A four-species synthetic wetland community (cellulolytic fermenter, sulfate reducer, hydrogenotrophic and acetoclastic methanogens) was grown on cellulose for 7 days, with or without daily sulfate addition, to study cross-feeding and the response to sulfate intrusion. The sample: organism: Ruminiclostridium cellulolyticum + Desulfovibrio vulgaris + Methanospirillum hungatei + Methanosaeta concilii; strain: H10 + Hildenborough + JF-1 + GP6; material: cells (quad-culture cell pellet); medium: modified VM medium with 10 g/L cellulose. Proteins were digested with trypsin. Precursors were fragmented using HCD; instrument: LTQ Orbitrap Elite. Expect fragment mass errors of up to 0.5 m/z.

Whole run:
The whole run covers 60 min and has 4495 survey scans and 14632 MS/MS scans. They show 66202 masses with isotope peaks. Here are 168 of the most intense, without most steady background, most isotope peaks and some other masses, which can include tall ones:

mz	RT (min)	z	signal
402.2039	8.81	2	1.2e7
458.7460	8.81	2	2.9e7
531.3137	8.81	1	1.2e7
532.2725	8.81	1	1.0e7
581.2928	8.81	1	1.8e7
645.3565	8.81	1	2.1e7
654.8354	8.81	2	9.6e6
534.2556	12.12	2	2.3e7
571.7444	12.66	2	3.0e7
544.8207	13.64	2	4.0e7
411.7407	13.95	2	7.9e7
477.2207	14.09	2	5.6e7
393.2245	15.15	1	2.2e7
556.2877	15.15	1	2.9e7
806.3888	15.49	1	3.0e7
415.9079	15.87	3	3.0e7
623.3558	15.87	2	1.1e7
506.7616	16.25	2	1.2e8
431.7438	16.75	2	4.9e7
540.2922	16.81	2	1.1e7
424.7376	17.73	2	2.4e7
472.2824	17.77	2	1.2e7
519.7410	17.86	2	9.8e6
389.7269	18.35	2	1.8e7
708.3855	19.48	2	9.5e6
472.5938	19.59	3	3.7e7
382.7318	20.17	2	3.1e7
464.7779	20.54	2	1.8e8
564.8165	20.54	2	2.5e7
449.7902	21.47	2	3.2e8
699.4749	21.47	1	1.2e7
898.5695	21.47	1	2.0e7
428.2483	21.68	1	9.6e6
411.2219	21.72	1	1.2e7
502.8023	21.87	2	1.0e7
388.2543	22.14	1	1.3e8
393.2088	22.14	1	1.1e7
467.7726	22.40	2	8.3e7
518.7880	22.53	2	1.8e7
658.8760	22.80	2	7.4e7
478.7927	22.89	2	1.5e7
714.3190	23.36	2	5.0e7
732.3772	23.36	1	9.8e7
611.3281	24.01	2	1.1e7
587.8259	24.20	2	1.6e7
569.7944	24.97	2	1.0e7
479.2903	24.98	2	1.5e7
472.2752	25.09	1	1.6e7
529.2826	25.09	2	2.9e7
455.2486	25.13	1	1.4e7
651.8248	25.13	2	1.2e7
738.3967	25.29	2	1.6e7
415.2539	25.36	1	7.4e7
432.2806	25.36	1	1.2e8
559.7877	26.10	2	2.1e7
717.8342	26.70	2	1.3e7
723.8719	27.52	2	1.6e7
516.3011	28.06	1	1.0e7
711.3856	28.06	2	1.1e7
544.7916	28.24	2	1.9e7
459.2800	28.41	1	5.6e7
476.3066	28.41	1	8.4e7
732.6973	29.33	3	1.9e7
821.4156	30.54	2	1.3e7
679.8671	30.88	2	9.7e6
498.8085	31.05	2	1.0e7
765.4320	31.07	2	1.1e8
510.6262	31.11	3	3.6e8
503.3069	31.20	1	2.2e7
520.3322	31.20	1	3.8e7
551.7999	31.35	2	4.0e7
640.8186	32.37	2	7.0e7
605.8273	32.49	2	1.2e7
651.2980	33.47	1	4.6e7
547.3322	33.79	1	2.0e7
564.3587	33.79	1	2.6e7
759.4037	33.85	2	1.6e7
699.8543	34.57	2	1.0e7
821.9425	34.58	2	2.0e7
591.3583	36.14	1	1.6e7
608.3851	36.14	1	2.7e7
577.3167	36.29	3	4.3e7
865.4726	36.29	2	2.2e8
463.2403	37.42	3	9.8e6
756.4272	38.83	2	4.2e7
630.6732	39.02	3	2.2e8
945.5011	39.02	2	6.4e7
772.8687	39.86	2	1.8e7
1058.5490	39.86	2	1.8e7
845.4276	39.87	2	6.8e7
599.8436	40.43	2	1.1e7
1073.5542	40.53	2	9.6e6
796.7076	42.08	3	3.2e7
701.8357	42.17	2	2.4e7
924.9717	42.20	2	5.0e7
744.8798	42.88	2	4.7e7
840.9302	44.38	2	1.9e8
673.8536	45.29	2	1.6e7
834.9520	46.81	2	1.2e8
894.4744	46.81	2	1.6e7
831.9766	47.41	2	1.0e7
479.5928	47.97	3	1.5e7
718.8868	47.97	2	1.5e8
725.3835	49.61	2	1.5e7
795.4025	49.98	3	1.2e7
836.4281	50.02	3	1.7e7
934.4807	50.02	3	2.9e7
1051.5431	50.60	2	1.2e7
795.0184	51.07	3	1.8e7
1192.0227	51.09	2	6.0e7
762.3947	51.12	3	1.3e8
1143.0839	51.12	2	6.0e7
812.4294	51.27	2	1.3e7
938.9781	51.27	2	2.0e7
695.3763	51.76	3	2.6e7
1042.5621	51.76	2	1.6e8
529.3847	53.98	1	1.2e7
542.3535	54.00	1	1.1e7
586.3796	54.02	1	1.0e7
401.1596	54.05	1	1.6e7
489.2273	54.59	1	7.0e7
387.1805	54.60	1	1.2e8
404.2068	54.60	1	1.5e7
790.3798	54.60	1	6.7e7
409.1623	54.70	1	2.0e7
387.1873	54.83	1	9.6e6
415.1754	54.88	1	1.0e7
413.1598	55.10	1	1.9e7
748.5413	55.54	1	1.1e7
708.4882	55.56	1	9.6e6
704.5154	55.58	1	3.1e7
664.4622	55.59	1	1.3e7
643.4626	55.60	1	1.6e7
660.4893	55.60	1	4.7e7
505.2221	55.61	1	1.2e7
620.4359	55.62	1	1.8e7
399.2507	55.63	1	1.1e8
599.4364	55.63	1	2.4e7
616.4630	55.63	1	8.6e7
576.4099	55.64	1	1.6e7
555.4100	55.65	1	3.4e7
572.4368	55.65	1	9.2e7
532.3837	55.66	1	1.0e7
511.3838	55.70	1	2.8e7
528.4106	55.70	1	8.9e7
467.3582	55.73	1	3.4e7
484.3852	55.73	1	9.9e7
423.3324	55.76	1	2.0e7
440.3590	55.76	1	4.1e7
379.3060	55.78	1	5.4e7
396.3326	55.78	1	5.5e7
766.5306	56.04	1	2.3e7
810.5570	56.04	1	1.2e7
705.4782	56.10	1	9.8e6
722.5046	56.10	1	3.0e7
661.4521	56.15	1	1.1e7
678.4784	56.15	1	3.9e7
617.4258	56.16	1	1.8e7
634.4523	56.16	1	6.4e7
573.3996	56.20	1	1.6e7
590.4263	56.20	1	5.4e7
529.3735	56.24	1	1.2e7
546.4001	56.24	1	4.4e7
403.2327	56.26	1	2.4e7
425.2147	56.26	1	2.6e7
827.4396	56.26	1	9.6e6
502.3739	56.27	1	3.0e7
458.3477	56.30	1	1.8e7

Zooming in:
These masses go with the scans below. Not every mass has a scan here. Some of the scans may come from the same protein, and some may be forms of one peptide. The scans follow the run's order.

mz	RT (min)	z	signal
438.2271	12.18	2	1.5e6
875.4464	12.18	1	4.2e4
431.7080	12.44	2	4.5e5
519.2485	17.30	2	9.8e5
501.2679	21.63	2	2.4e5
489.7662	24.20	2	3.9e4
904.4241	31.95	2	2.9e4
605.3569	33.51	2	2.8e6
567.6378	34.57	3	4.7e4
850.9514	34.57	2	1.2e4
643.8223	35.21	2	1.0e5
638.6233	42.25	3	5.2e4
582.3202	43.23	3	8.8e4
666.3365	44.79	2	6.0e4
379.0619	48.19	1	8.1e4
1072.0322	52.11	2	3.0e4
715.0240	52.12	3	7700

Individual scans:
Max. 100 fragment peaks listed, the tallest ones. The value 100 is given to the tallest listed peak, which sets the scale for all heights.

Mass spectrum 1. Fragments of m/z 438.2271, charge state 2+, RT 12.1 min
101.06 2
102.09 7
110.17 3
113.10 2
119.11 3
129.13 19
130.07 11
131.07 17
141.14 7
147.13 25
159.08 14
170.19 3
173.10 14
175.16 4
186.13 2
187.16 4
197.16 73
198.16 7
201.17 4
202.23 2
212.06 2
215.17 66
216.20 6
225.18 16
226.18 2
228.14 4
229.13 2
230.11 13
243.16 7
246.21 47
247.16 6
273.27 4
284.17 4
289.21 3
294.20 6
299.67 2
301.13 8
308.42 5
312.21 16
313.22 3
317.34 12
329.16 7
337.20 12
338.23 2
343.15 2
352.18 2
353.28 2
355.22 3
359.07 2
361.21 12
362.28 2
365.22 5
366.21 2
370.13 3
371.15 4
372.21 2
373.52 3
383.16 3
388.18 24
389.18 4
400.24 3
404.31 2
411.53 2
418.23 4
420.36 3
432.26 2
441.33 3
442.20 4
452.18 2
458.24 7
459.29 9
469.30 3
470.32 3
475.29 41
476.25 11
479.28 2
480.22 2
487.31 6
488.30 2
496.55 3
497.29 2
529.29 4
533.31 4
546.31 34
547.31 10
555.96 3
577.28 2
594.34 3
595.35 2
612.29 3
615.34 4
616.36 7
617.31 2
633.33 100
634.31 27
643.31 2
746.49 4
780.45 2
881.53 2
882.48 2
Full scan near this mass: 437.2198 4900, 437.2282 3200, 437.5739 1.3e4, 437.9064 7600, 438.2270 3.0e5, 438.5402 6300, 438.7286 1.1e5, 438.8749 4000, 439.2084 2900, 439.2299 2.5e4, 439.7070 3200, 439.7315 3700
Likeliest peptide: ELSANDVK (confidence 99%)
From: Phenylalanine--tRNA ligase alpha subunit (pheS, B8I1X0)
Annotation: 633.33: y6, 215.17: a2, 246.21: y2, 475.29: y4, 546.31: y5, 634.31: y6 M+1, 147.13: y1, 129.13: y1-H2O, 225.18: b2-H2O, 312.21: b3-H2O, 361.21: y3, 317.34: y6^2, 476.25: y4 M+1, 547.31: y5 M+1, 458.24: y4-NH3, 616.36: y6-NH3, 243.16: b2, 102.09: a1, 487.31: a5, 615.34: y6-H2O, 529.29: y5-NH3, 746.49: y7, 612.29: b6-H2O, 383.16: b4-H2O, 362.28: y3 M+1, 617.31: y6-NH3 M+1, 497.29: b5-H2O

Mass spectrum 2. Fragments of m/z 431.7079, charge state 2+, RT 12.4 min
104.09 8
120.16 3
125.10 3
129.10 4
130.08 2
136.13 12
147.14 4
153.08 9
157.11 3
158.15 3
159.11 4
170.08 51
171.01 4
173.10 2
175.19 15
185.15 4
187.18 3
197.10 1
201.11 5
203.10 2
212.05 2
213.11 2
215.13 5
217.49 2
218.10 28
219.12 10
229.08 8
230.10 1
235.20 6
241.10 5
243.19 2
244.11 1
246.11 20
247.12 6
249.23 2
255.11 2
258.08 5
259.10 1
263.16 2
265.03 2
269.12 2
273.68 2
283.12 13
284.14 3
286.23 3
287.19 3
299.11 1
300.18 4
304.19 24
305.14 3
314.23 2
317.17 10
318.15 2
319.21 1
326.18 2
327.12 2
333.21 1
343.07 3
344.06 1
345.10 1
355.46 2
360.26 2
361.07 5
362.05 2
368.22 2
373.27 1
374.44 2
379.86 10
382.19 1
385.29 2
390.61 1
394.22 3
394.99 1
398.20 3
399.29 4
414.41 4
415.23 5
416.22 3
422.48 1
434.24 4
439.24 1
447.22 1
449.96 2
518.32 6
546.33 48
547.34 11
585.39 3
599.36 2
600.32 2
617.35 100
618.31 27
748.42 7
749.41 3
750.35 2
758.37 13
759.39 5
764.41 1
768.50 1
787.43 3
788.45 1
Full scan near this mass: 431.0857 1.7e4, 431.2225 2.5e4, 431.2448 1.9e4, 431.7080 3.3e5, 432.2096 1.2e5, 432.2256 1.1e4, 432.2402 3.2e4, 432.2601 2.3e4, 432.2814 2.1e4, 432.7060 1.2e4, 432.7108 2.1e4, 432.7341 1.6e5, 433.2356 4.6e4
Likeliest peptide: NMAIEER (confidence 75%); or anything else (confidence 25%)
From: Phenylalanine--tRNA ligase alpha subunit (pheS, B8I1X0), if the peptide is right
Annotation: 617.35: y5, 546.33: y4, 218.10: a2, 618.31: y5 M+1, 304.19: y2, 246.11: b2, 175.19: y1, 547.34: y4 M+1, 317.17: b3, 229.08: b2-NH3, 104.09: Imm-M, 748.42: y6, 415.23: y3-H2O, 300.18: b3-NH3, 287.19: y2-NH3, 157.11: y1-H2O, 286.23: y2-H2O, 749.41: y6 M+1, 600.32: y5-NH3

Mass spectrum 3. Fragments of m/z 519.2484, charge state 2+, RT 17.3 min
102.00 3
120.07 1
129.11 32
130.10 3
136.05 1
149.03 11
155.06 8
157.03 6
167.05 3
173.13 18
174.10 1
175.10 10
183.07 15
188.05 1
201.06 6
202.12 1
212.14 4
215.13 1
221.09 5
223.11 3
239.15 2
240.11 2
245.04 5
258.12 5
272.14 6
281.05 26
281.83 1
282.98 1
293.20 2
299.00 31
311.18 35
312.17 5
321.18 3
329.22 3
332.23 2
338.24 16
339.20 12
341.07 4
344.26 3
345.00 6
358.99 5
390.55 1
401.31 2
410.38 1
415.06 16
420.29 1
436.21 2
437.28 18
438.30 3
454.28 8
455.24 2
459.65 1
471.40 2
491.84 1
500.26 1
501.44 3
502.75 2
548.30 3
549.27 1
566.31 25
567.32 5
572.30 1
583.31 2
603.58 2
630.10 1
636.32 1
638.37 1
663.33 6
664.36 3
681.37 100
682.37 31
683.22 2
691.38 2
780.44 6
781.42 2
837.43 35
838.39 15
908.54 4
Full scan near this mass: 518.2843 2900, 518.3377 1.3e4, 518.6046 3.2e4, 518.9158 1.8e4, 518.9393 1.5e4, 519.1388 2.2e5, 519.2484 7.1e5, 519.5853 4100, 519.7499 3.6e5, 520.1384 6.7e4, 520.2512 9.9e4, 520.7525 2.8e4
Likeliest peptide: EAGVDEVYR (confidence 99%)
From: Histidinol dehydrogenase (hisD, B8I5V0)
Annotation: 681.37: y5, 837.43: y7, 682.37: y5 M+1, 566.31: y4, 173.13: a2, 437.28: y3, 338.24: y2, 838.39: y7 M+1, 183.07: b2-H2O, 175.10: y1, 454.28: b5-H2O, 663.33: y5-H2O, 780.44: y6, 201.06: b2, 258.12: b3, 567.32: y4 M+1, 908.54: y8, 548.30: y4-H2O, 102.00: a1, 321.18: y2-NH3, 329.22: a4, 438.30: y3 M+1, 583.31: b6-H2O, 240.11: b3-H2O, 781.42: y6 M+1, 455.24: b5-H2O M+1

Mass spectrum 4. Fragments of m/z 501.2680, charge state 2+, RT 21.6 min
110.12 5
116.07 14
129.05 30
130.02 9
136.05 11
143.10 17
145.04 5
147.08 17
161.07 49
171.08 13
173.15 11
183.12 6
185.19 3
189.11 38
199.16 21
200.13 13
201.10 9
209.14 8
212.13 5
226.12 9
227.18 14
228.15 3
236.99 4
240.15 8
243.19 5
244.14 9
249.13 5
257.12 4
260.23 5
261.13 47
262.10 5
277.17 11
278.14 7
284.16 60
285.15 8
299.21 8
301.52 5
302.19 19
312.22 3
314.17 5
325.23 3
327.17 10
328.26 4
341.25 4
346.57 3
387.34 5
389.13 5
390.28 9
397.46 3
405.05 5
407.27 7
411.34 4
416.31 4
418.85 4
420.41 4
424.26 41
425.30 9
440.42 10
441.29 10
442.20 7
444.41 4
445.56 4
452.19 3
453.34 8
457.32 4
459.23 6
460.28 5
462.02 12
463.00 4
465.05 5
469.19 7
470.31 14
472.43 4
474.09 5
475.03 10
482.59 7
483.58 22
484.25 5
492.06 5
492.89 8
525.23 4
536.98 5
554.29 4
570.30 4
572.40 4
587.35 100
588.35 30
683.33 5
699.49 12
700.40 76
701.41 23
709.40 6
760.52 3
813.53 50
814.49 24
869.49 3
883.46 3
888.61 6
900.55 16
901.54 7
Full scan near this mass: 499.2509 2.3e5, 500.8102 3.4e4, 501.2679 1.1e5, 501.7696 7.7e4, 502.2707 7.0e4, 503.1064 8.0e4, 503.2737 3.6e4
Likeliest peptide: TSLIYYNK (confidence 99%)
From: Histidinol dehydrogenase (hisD, B8I5V0)
Annotation: 587.35: y4, 700.40: y5, 284.16: b3-H2O, 813.53: y6, 161.07: a2, 261.13: y2, 424.26: y3, 189.11: b2, 588.35: y4 M+1, 129.05: y1-H2O, 814.49: y6 M+1, 701.41: y5 M+1, 302.19: b3, 147.08: y1, 900.55: y7, 171.08: b2-H2O, 136.05: Imm-Y, 244.14: y2-NH3, 425.30: y3 M+1, 901.54: y7 M+1, 243.19: y2-H2O, 683.33: y5-NH3, 570.30: y4-NH3, 883.46: y7-NH3

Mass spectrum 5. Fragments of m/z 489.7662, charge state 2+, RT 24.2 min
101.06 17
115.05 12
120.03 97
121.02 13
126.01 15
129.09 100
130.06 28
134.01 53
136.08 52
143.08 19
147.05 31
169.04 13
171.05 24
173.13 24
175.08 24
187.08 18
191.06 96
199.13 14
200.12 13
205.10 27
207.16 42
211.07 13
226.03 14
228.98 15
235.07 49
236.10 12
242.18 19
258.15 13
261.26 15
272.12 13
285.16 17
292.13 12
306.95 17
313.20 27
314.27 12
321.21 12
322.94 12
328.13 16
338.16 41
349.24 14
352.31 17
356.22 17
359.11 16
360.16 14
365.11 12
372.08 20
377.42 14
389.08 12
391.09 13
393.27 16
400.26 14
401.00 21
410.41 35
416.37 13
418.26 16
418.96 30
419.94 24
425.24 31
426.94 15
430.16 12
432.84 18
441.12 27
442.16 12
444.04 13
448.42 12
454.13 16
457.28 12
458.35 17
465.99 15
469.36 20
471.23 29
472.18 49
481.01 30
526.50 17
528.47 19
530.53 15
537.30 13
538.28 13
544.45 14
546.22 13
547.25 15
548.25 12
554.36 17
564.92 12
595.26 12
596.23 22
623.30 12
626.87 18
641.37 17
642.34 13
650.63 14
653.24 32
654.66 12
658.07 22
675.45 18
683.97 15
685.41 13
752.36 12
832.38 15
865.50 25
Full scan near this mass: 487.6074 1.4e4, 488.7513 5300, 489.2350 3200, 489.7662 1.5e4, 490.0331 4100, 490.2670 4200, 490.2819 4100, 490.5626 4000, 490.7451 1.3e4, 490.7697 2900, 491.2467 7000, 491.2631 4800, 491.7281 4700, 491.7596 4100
Likeliest peptide: IKQALSFGD (confidence 99%)
From: Transcription elongation factor GreA (greA, B8I5W3)
Annotation: 120.03: Imm-F, 191.06: y2, 134.01: y1, 338.16: y3, 425.24: y4, 481.01: parent-H2O^2, 865.50: y8, 242.18: b2, 352.31: b3-H2O, 641.37: b6, 554.36: b5, 537.30: b5-NH3, 538.28: y5

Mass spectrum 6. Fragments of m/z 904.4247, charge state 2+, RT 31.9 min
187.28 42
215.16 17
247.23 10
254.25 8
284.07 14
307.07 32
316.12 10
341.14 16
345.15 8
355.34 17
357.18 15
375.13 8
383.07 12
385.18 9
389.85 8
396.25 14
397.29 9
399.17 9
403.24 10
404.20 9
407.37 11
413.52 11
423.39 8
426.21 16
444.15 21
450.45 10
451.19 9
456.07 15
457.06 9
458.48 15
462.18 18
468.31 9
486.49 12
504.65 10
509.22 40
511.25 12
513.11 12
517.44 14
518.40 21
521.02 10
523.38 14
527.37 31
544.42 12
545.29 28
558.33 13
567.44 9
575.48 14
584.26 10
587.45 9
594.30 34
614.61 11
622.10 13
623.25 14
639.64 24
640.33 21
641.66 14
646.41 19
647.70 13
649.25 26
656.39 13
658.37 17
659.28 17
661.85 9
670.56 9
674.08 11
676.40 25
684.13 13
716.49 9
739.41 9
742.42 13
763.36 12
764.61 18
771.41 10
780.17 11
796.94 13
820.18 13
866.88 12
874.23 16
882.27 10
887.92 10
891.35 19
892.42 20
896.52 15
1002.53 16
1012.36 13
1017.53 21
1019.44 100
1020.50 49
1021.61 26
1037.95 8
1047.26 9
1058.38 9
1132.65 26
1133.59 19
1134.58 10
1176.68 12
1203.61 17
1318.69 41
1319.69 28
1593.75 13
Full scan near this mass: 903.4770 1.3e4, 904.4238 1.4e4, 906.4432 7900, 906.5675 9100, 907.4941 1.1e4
Likeliest peptide: TLSGMDAIQQNMNQTR (confidence 99%)
From: Type III secretion system protein, IpaC family, putative (DVUA0111, Q72WH8, Nitratidesulfovibrio vulgaris)
Annotation: 1019.44: y8, 1020.50: y8 M+1, 187.28: a2, 1318.69: y11, 1319.69: y11 M+1, 1132.65: y9, 649.25: y5, 676.40: b7, 518.40: y4, 891.35: y7, 1133.59: y9 M+1, 658.37: b7-H2O, 215.16: b2, 1203.61: y10, 1002.53: y8-NH3, 341.14: b4-H2O, 1593.75: y14, 763.36: y6, 771.41: b8-H2O, 587.45: b6-H2O

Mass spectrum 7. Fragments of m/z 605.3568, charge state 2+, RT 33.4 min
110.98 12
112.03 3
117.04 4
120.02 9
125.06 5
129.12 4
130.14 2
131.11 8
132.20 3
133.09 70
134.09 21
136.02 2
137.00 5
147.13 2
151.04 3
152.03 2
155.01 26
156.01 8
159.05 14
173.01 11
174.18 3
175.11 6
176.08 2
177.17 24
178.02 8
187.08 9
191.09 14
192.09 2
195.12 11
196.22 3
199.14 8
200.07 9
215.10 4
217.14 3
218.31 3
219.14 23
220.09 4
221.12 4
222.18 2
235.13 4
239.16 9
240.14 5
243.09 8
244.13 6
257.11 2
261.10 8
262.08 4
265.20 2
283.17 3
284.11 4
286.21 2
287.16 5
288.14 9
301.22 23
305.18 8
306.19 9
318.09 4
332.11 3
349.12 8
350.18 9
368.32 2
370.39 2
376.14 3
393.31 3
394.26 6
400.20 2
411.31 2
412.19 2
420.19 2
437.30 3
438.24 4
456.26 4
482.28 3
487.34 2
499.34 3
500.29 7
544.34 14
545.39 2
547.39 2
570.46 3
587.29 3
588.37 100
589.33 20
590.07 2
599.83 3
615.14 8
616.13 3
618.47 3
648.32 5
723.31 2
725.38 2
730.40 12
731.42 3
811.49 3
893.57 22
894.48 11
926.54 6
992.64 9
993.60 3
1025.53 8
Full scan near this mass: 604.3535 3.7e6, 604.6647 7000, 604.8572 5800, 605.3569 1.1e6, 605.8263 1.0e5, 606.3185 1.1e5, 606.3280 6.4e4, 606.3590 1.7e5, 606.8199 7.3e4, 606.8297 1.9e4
Likeliest peptide: no confident match

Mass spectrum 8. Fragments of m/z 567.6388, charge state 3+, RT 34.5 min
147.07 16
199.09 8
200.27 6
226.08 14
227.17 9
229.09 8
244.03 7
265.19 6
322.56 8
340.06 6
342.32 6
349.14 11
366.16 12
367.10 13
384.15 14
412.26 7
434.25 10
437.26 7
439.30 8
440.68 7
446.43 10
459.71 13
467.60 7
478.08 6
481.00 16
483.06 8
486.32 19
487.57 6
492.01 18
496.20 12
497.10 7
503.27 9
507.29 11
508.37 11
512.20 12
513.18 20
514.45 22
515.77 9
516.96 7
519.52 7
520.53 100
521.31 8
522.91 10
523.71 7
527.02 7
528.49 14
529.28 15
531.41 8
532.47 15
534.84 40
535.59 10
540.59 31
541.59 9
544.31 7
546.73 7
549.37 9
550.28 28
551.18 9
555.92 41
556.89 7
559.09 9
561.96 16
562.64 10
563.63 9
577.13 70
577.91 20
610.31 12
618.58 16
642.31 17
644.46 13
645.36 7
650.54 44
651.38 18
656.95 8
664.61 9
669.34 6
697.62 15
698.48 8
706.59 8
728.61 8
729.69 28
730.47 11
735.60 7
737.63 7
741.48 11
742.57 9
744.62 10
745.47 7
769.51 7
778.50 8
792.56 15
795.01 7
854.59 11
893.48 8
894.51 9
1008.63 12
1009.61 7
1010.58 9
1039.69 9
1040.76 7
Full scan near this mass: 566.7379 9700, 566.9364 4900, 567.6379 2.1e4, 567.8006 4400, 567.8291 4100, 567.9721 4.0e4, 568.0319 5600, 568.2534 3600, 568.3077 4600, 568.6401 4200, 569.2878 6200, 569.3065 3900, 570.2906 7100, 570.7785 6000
Likeliest peptide: ENGTM[Oxidation]LGQLVRPLEK (confidence 99%)
From: Histidinol dehydrogenase (hisD, B8I5V0)
Annotation: 520.53: y9^2, 577.13: y10^2, 650.54: y11^2, 729.69: y13^2, 486.32: y4, 492.01: y8^2, 642.31: y5, 147.07: y1, 226.08: b2-H2O, 384.15: b4-H2O, 741.48: y6, 854.59: y7, 1039.69: y9, 656.95: b12^2, 1040.76: y9 M+1, 244.03: b2

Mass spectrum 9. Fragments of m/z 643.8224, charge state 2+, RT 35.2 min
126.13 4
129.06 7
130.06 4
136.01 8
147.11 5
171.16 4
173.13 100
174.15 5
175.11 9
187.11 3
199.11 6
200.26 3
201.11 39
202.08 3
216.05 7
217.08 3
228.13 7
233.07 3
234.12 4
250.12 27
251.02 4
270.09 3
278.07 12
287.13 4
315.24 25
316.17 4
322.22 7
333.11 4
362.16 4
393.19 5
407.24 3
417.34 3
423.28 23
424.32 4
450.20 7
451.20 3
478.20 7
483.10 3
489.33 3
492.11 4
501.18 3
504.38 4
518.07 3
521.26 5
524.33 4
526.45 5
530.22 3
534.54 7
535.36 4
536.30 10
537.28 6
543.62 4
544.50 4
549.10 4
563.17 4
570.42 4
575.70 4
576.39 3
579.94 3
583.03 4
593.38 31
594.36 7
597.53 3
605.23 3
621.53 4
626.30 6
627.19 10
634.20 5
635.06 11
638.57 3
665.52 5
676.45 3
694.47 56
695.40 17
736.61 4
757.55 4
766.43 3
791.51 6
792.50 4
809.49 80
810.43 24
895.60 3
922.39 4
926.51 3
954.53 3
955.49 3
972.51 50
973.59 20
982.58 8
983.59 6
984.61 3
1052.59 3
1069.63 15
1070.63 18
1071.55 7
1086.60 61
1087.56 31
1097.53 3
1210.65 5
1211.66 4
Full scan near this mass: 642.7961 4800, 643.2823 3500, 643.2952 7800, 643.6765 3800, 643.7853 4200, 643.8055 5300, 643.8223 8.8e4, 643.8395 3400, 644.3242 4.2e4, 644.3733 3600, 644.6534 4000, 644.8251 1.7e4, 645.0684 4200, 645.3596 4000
Likeliest peptide: SLNYDTGITFR (confidence 99%)
From: ATP phosphoribosyltransferase regulatory subunit (hisZ, B8I5U8)
Annotation: 173.13: a2, 809.49: y7, 1086.60: y9, 694.47: y6, 972.51: y8, 201.11: b2, 1087.56: y9 M+1, 593.38: y5, 315.24: b3, 810.43: y7 M+1, 423.28: y3, 973.59: y8 M+1, 695.40: y6 M+1, 1069.63: y9-NH3, 635.06: parent-H2O^2, 536.30: y4, 175.11: y1, 136.01: Imm-Y, 594.36: y5 M+1, 322.22: y2, 450.20: a4, 478.20: b4, 791.51: y7-H2O, 424.32: y3 M+1, 287.13: a3, 954.53: y8-H2O

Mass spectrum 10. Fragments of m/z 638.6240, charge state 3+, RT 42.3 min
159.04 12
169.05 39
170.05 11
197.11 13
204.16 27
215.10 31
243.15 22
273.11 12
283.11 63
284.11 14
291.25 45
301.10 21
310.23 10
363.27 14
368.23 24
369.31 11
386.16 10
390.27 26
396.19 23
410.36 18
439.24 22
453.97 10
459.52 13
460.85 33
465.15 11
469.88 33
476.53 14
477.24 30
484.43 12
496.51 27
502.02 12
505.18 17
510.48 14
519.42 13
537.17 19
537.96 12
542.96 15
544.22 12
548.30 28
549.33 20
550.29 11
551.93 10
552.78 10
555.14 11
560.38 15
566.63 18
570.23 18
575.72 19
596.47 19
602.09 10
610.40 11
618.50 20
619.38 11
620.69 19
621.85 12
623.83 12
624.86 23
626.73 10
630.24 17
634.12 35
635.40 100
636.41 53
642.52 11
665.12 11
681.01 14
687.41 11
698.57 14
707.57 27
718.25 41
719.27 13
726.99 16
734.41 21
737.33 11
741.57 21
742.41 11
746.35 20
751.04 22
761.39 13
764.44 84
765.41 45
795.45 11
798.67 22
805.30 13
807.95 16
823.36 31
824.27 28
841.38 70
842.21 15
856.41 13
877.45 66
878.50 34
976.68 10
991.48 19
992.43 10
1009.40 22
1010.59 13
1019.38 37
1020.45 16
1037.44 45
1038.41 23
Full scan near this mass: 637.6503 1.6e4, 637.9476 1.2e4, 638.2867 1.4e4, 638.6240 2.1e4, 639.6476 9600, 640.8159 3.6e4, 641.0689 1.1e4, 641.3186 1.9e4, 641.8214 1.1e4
Likeliest peptide: no peptide assigned

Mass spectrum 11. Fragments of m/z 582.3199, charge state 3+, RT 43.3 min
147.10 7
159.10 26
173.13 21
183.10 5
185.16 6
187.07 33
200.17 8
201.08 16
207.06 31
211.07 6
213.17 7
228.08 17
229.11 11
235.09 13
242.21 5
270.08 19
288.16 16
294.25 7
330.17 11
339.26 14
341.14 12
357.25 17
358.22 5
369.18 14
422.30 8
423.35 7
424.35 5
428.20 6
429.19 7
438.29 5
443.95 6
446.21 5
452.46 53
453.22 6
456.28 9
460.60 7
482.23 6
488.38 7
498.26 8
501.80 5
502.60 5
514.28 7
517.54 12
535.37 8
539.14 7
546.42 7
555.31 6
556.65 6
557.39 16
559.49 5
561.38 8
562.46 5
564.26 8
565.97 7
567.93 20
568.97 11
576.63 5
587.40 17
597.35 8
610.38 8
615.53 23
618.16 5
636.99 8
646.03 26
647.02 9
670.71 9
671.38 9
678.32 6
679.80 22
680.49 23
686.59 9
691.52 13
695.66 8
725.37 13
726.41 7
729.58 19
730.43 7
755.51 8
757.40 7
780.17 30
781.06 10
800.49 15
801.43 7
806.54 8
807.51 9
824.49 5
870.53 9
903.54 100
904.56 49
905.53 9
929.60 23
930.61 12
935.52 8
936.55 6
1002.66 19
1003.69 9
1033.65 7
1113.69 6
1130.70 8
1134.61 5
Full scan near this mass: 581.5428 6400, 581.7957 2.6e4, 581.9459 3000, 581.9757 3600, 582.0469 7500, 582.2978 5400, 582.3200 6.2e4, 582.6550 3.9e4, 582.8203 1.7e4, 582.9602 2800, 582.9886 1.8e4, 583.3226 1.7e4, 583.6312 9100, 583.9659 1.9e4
Likeliest peptide: GETVEVQVPDGVLKFK (confidence 99%)
From: Transcription elongation factor GreA (greA, B8I5W3)
Annotation: 903.54: y8, 452.46: y8^2, 904.56: y8 M+1, 187.07: b2, 780.17: y14^2, 159.10: a2, 615.53: y11^2, 679.80: y12^2, 729.58: y13^2, 1002.66: y9, 270.08: b3-H2O, 288.16: b3, 369.18: b4-H2O, 725.37: b7-H2O, 691.52: y6, 1003.69: y9 M+1, 422.30: y3, 806.54: y7, 498.26: b5-H2O, 1130.70: y10, 535.37: y4, 294.25: y2, 565.97: y10^2, 147.10: y1, 1113.69: y10-NH3, 501.80: y9^2, 824.49: b8-H2O

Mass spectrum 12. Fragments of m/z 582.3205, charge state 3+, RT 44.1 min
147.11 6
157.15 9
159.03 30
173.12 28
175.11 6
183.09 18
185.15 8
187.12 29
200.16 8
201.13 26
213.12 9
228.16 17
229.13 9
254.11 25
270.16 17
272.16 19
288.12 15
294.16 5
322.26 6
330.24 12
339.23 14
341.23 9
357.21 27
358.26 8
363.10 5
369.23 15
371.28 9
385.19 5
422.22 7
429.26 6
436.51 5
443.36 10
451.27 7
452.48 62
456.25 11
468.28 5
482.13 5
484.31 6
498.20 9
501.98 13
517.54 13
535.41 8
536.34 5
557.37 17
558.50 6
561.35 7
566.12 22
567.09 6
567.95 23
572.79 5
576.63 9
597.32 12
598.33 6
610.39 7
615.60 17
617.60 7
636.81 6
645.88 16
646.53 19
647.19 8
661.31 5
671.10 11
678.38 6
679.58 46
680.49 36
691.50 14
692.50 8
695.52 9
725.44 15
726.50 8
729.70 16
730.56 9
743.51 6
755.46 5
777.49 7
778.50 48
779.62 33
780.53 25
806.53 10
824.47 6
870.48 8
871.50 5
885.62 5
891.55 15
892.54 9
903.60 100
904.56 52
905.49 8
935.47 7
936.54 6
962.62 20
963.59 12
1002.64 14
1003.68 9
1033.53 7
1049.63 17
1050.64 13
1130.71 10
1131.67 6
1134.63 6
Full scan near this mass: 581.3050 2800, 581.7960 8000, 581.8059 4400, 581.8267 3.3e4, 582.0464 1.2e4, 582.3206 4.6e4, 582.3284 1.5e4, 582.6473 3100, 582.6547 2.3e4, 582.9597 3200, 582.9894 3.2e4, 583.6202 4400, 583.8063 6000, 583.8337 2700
The same precursor as scan 11. Shared peaks include scan 11's y8^2, y9, y9^2, y10, y10^2, y11^2, y12^2 and y13^2.
Likeliest peptide: GETVEVQVPDGVLKFK (confidence 99%)
From: Transcription elongation factor GreA (greA, B8I5W3)
Annotation: 903.60: y8, 452.48: y8^2, 904.56: y8 M+1, 679.58: y12^2, 159.03: a2, 187.12: b2, 566.12: y10^2, 615.60: y11^2, 270.16: b3-H2O, 729.70: y13^2, 725.44: b7-H2O, 288.12: b3, 369.23: b4-H2O, 691.50: y6, 1002.64: y9, 501.98: y9^2, 806.53: y7, 1130.71: y10, 1003.68: y9 M+1, 576.63: parent-H2O^3, 498.20: b5-H2O, 692.50: y6 M+1, 535.41: y4, 824.47: b8-H2O, 1131.67: y10 M+1, 743.51: b7, 147.11: y1, 885.62: y8-H2O, 294.16: y2

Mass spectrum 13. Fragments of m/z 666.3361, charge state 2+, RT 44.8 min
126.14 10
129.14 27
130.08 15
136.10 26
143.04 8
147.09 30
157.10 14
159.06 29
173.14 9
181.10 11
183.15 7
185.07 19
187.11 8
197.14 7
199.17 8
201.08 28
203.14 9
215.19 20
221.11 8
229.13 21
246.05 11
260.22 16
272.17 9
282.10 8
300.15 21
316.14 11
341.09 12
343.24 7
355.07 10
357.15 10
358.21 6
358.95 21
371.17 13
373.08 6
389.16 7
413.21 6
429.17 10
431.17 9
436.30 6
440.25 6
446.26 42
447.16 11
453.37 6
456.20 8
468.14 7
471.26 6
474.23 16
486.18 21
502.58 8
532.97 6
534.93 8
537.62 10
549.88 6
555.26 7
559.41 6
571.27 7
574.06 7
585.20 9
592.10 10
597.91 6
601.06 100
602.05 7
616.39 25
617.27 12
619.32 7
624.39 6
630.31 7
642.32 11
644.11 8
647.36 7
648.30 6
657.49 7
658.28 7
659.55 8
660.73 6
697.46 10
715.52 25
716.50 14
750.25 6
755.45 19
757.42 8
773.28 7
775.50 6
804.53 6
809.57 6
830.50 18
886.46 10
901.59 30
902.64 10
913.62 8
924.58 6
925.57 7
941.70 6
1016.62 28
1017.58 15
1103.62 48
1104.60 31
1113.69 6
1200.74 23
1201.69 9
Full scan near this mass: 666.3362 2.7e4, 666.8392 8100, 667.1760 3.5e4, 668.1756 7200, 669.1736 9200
Likeliest peptide: MPSDADVGIWLK (confidence 99%)
From: Glutamine-dependent NAD(+) synthetase (nadE, B8I0I2)
Annotation: 601.06: y11^2, 1103.62: y10, 446.26: y3, 1104.60: y10 M+1, 147.09: y1, 901.59: y8, 159.06: Imm-W, 1016.62: y9, 201.08: a2, 129.14: y1-H2O, 715.52: y6, 616.39: y5, 1200.74: y11, 229.13: b2, 830.50: y7, 474.23: a5, 260.22: y2, 1017.58: y9 M+1, 716.50: y6 M+1, 447.16: y3 M+1, 316.14: b3, 886.46: b9, 902.64: y8 M+1, 1201.69: y11 M+1, 431.17: b4, 773.28: b8, 657.49: parent-H2O^2, 559.41: y4, 413.21: b4-H2O

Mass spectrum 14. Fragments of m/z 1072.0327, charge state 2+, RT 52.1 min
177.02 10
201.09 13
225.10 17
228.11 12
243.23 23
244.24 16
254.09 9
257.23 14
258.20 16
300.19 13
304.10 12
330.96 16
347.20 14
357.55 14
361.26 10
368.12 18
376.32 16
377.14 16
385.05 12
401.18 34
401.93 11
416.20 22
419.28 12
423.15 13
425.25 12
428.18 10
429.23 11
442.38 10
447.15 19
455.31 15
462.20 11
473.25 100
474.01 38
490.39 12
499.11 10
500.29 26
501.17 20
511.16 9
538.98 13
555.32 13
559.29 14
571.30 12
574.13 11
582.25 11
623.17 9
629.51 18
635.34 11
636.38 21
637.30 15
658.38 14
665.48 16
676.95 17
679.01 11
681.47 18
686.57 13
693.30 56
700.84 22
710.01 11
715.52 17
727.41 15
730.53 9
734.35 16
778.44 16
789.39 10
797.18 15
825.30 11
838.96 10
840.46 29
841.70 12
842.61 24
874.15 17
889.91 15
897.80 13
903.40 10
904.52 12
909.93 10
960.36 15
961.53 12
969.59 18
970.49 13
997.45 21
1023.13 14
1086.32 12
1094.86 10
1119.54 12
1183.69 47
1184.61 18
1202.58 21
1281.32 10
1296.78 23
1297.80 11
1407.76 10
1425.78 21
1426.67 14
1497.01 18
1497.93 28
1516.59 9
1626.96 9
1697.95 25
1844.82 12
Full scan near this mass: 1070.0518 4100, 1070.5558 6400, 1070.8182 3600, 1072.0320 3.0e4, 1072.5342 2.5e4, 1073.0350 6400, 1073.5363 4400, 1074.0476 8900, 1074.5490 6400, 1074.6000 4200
Likeliest peptide: ELGFAEAELLTEFGYPTQK (confidence 99%)
From: Transcriptional regulator, AraC family (Ccel_1051, B8I9F1)
Annotation: 473.25: y4, 693.30: y6, 1183.69: y10, 840.46: y7, 500.29: b5-H2O, 1296.78: y11, 243.23: b2, 636.38: y5, 1425.78: y12, 447.15: b4, 1184.61: y10 M+1, 969.59: y8, 225.10: b2-H2O, 376.32: y3, 258.20: y2-NH3, 455.31: y4-H2O, 257.23: y2-H2O, 1426.67: y12 M+1, 300.19: b3, 970.49: y8 M+1, 490.39: a5, 419.28: a4, 429.23: b4-H2O, 1297.80: y11 M+1, 1407.76: y12-H2O

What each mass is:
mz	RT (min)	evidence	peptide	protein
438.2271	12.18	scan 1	ELSANDVK	pheS
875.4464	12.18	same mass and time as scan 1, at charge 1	ELSANDVK	pheS
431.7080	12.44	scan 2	NMAIEER (uncertain)	pheS, if the peptide is right
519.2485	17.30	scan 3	EAGVDEVYR	hisD
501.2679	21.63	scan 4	TSLIYYNK	hisD
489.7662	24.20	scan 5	IKQALSFGD	greA
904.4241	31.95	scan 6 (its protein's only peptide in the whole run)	TLSGMDAIQQNMNQTR	Type III secretion system protein, IpaC family, putative (Q72WH8) (rests on one peptide)
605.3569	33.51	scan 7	unlabelled	-
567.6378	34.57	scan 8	ENGTM[Oxidation]LGQLVRPLEK	hisD
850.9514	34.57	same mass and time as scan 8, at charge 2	ENGTM[Oxidation]LGQLVRPLEK	hisD
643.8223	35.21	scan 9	SLNYDTGITFR	hisZ
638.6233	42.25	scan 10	unlabelled	-
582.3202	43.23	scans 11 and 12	GETVEVQVPDGVLKFK	greA
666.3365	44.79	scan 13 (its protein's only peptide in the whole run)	MPSDADVGIWLK	nadE (rests on one peptide)
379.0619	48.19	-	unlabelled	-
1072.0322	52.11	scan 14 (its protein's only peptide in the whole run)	ELGFAEAELLTEFGYPTQK	Transcriptional regulator, AraC family (B8I9F1) (rests on one peptide)
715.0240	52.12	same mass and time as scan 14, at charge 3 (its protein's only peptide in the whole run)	ELGFAEAELLTEFGYPTQK	Transcriptional regulator, AraC family (B8I9F1) (rests on one peptide)

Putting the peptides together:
- Scans 3, 4 and 8: 3 peptides of Histidinol dehydrogenase (hisD, B8I5V0). These scans cover residues 115-129, 182-190 and 395-402 of its 434 residues.
- Scans 5, 11 and 12: 2 peptides of Transcription elongation factor GreA (greA, B8I5W3). These scans cover residues 35-43 and 137-152 of its 158 residues.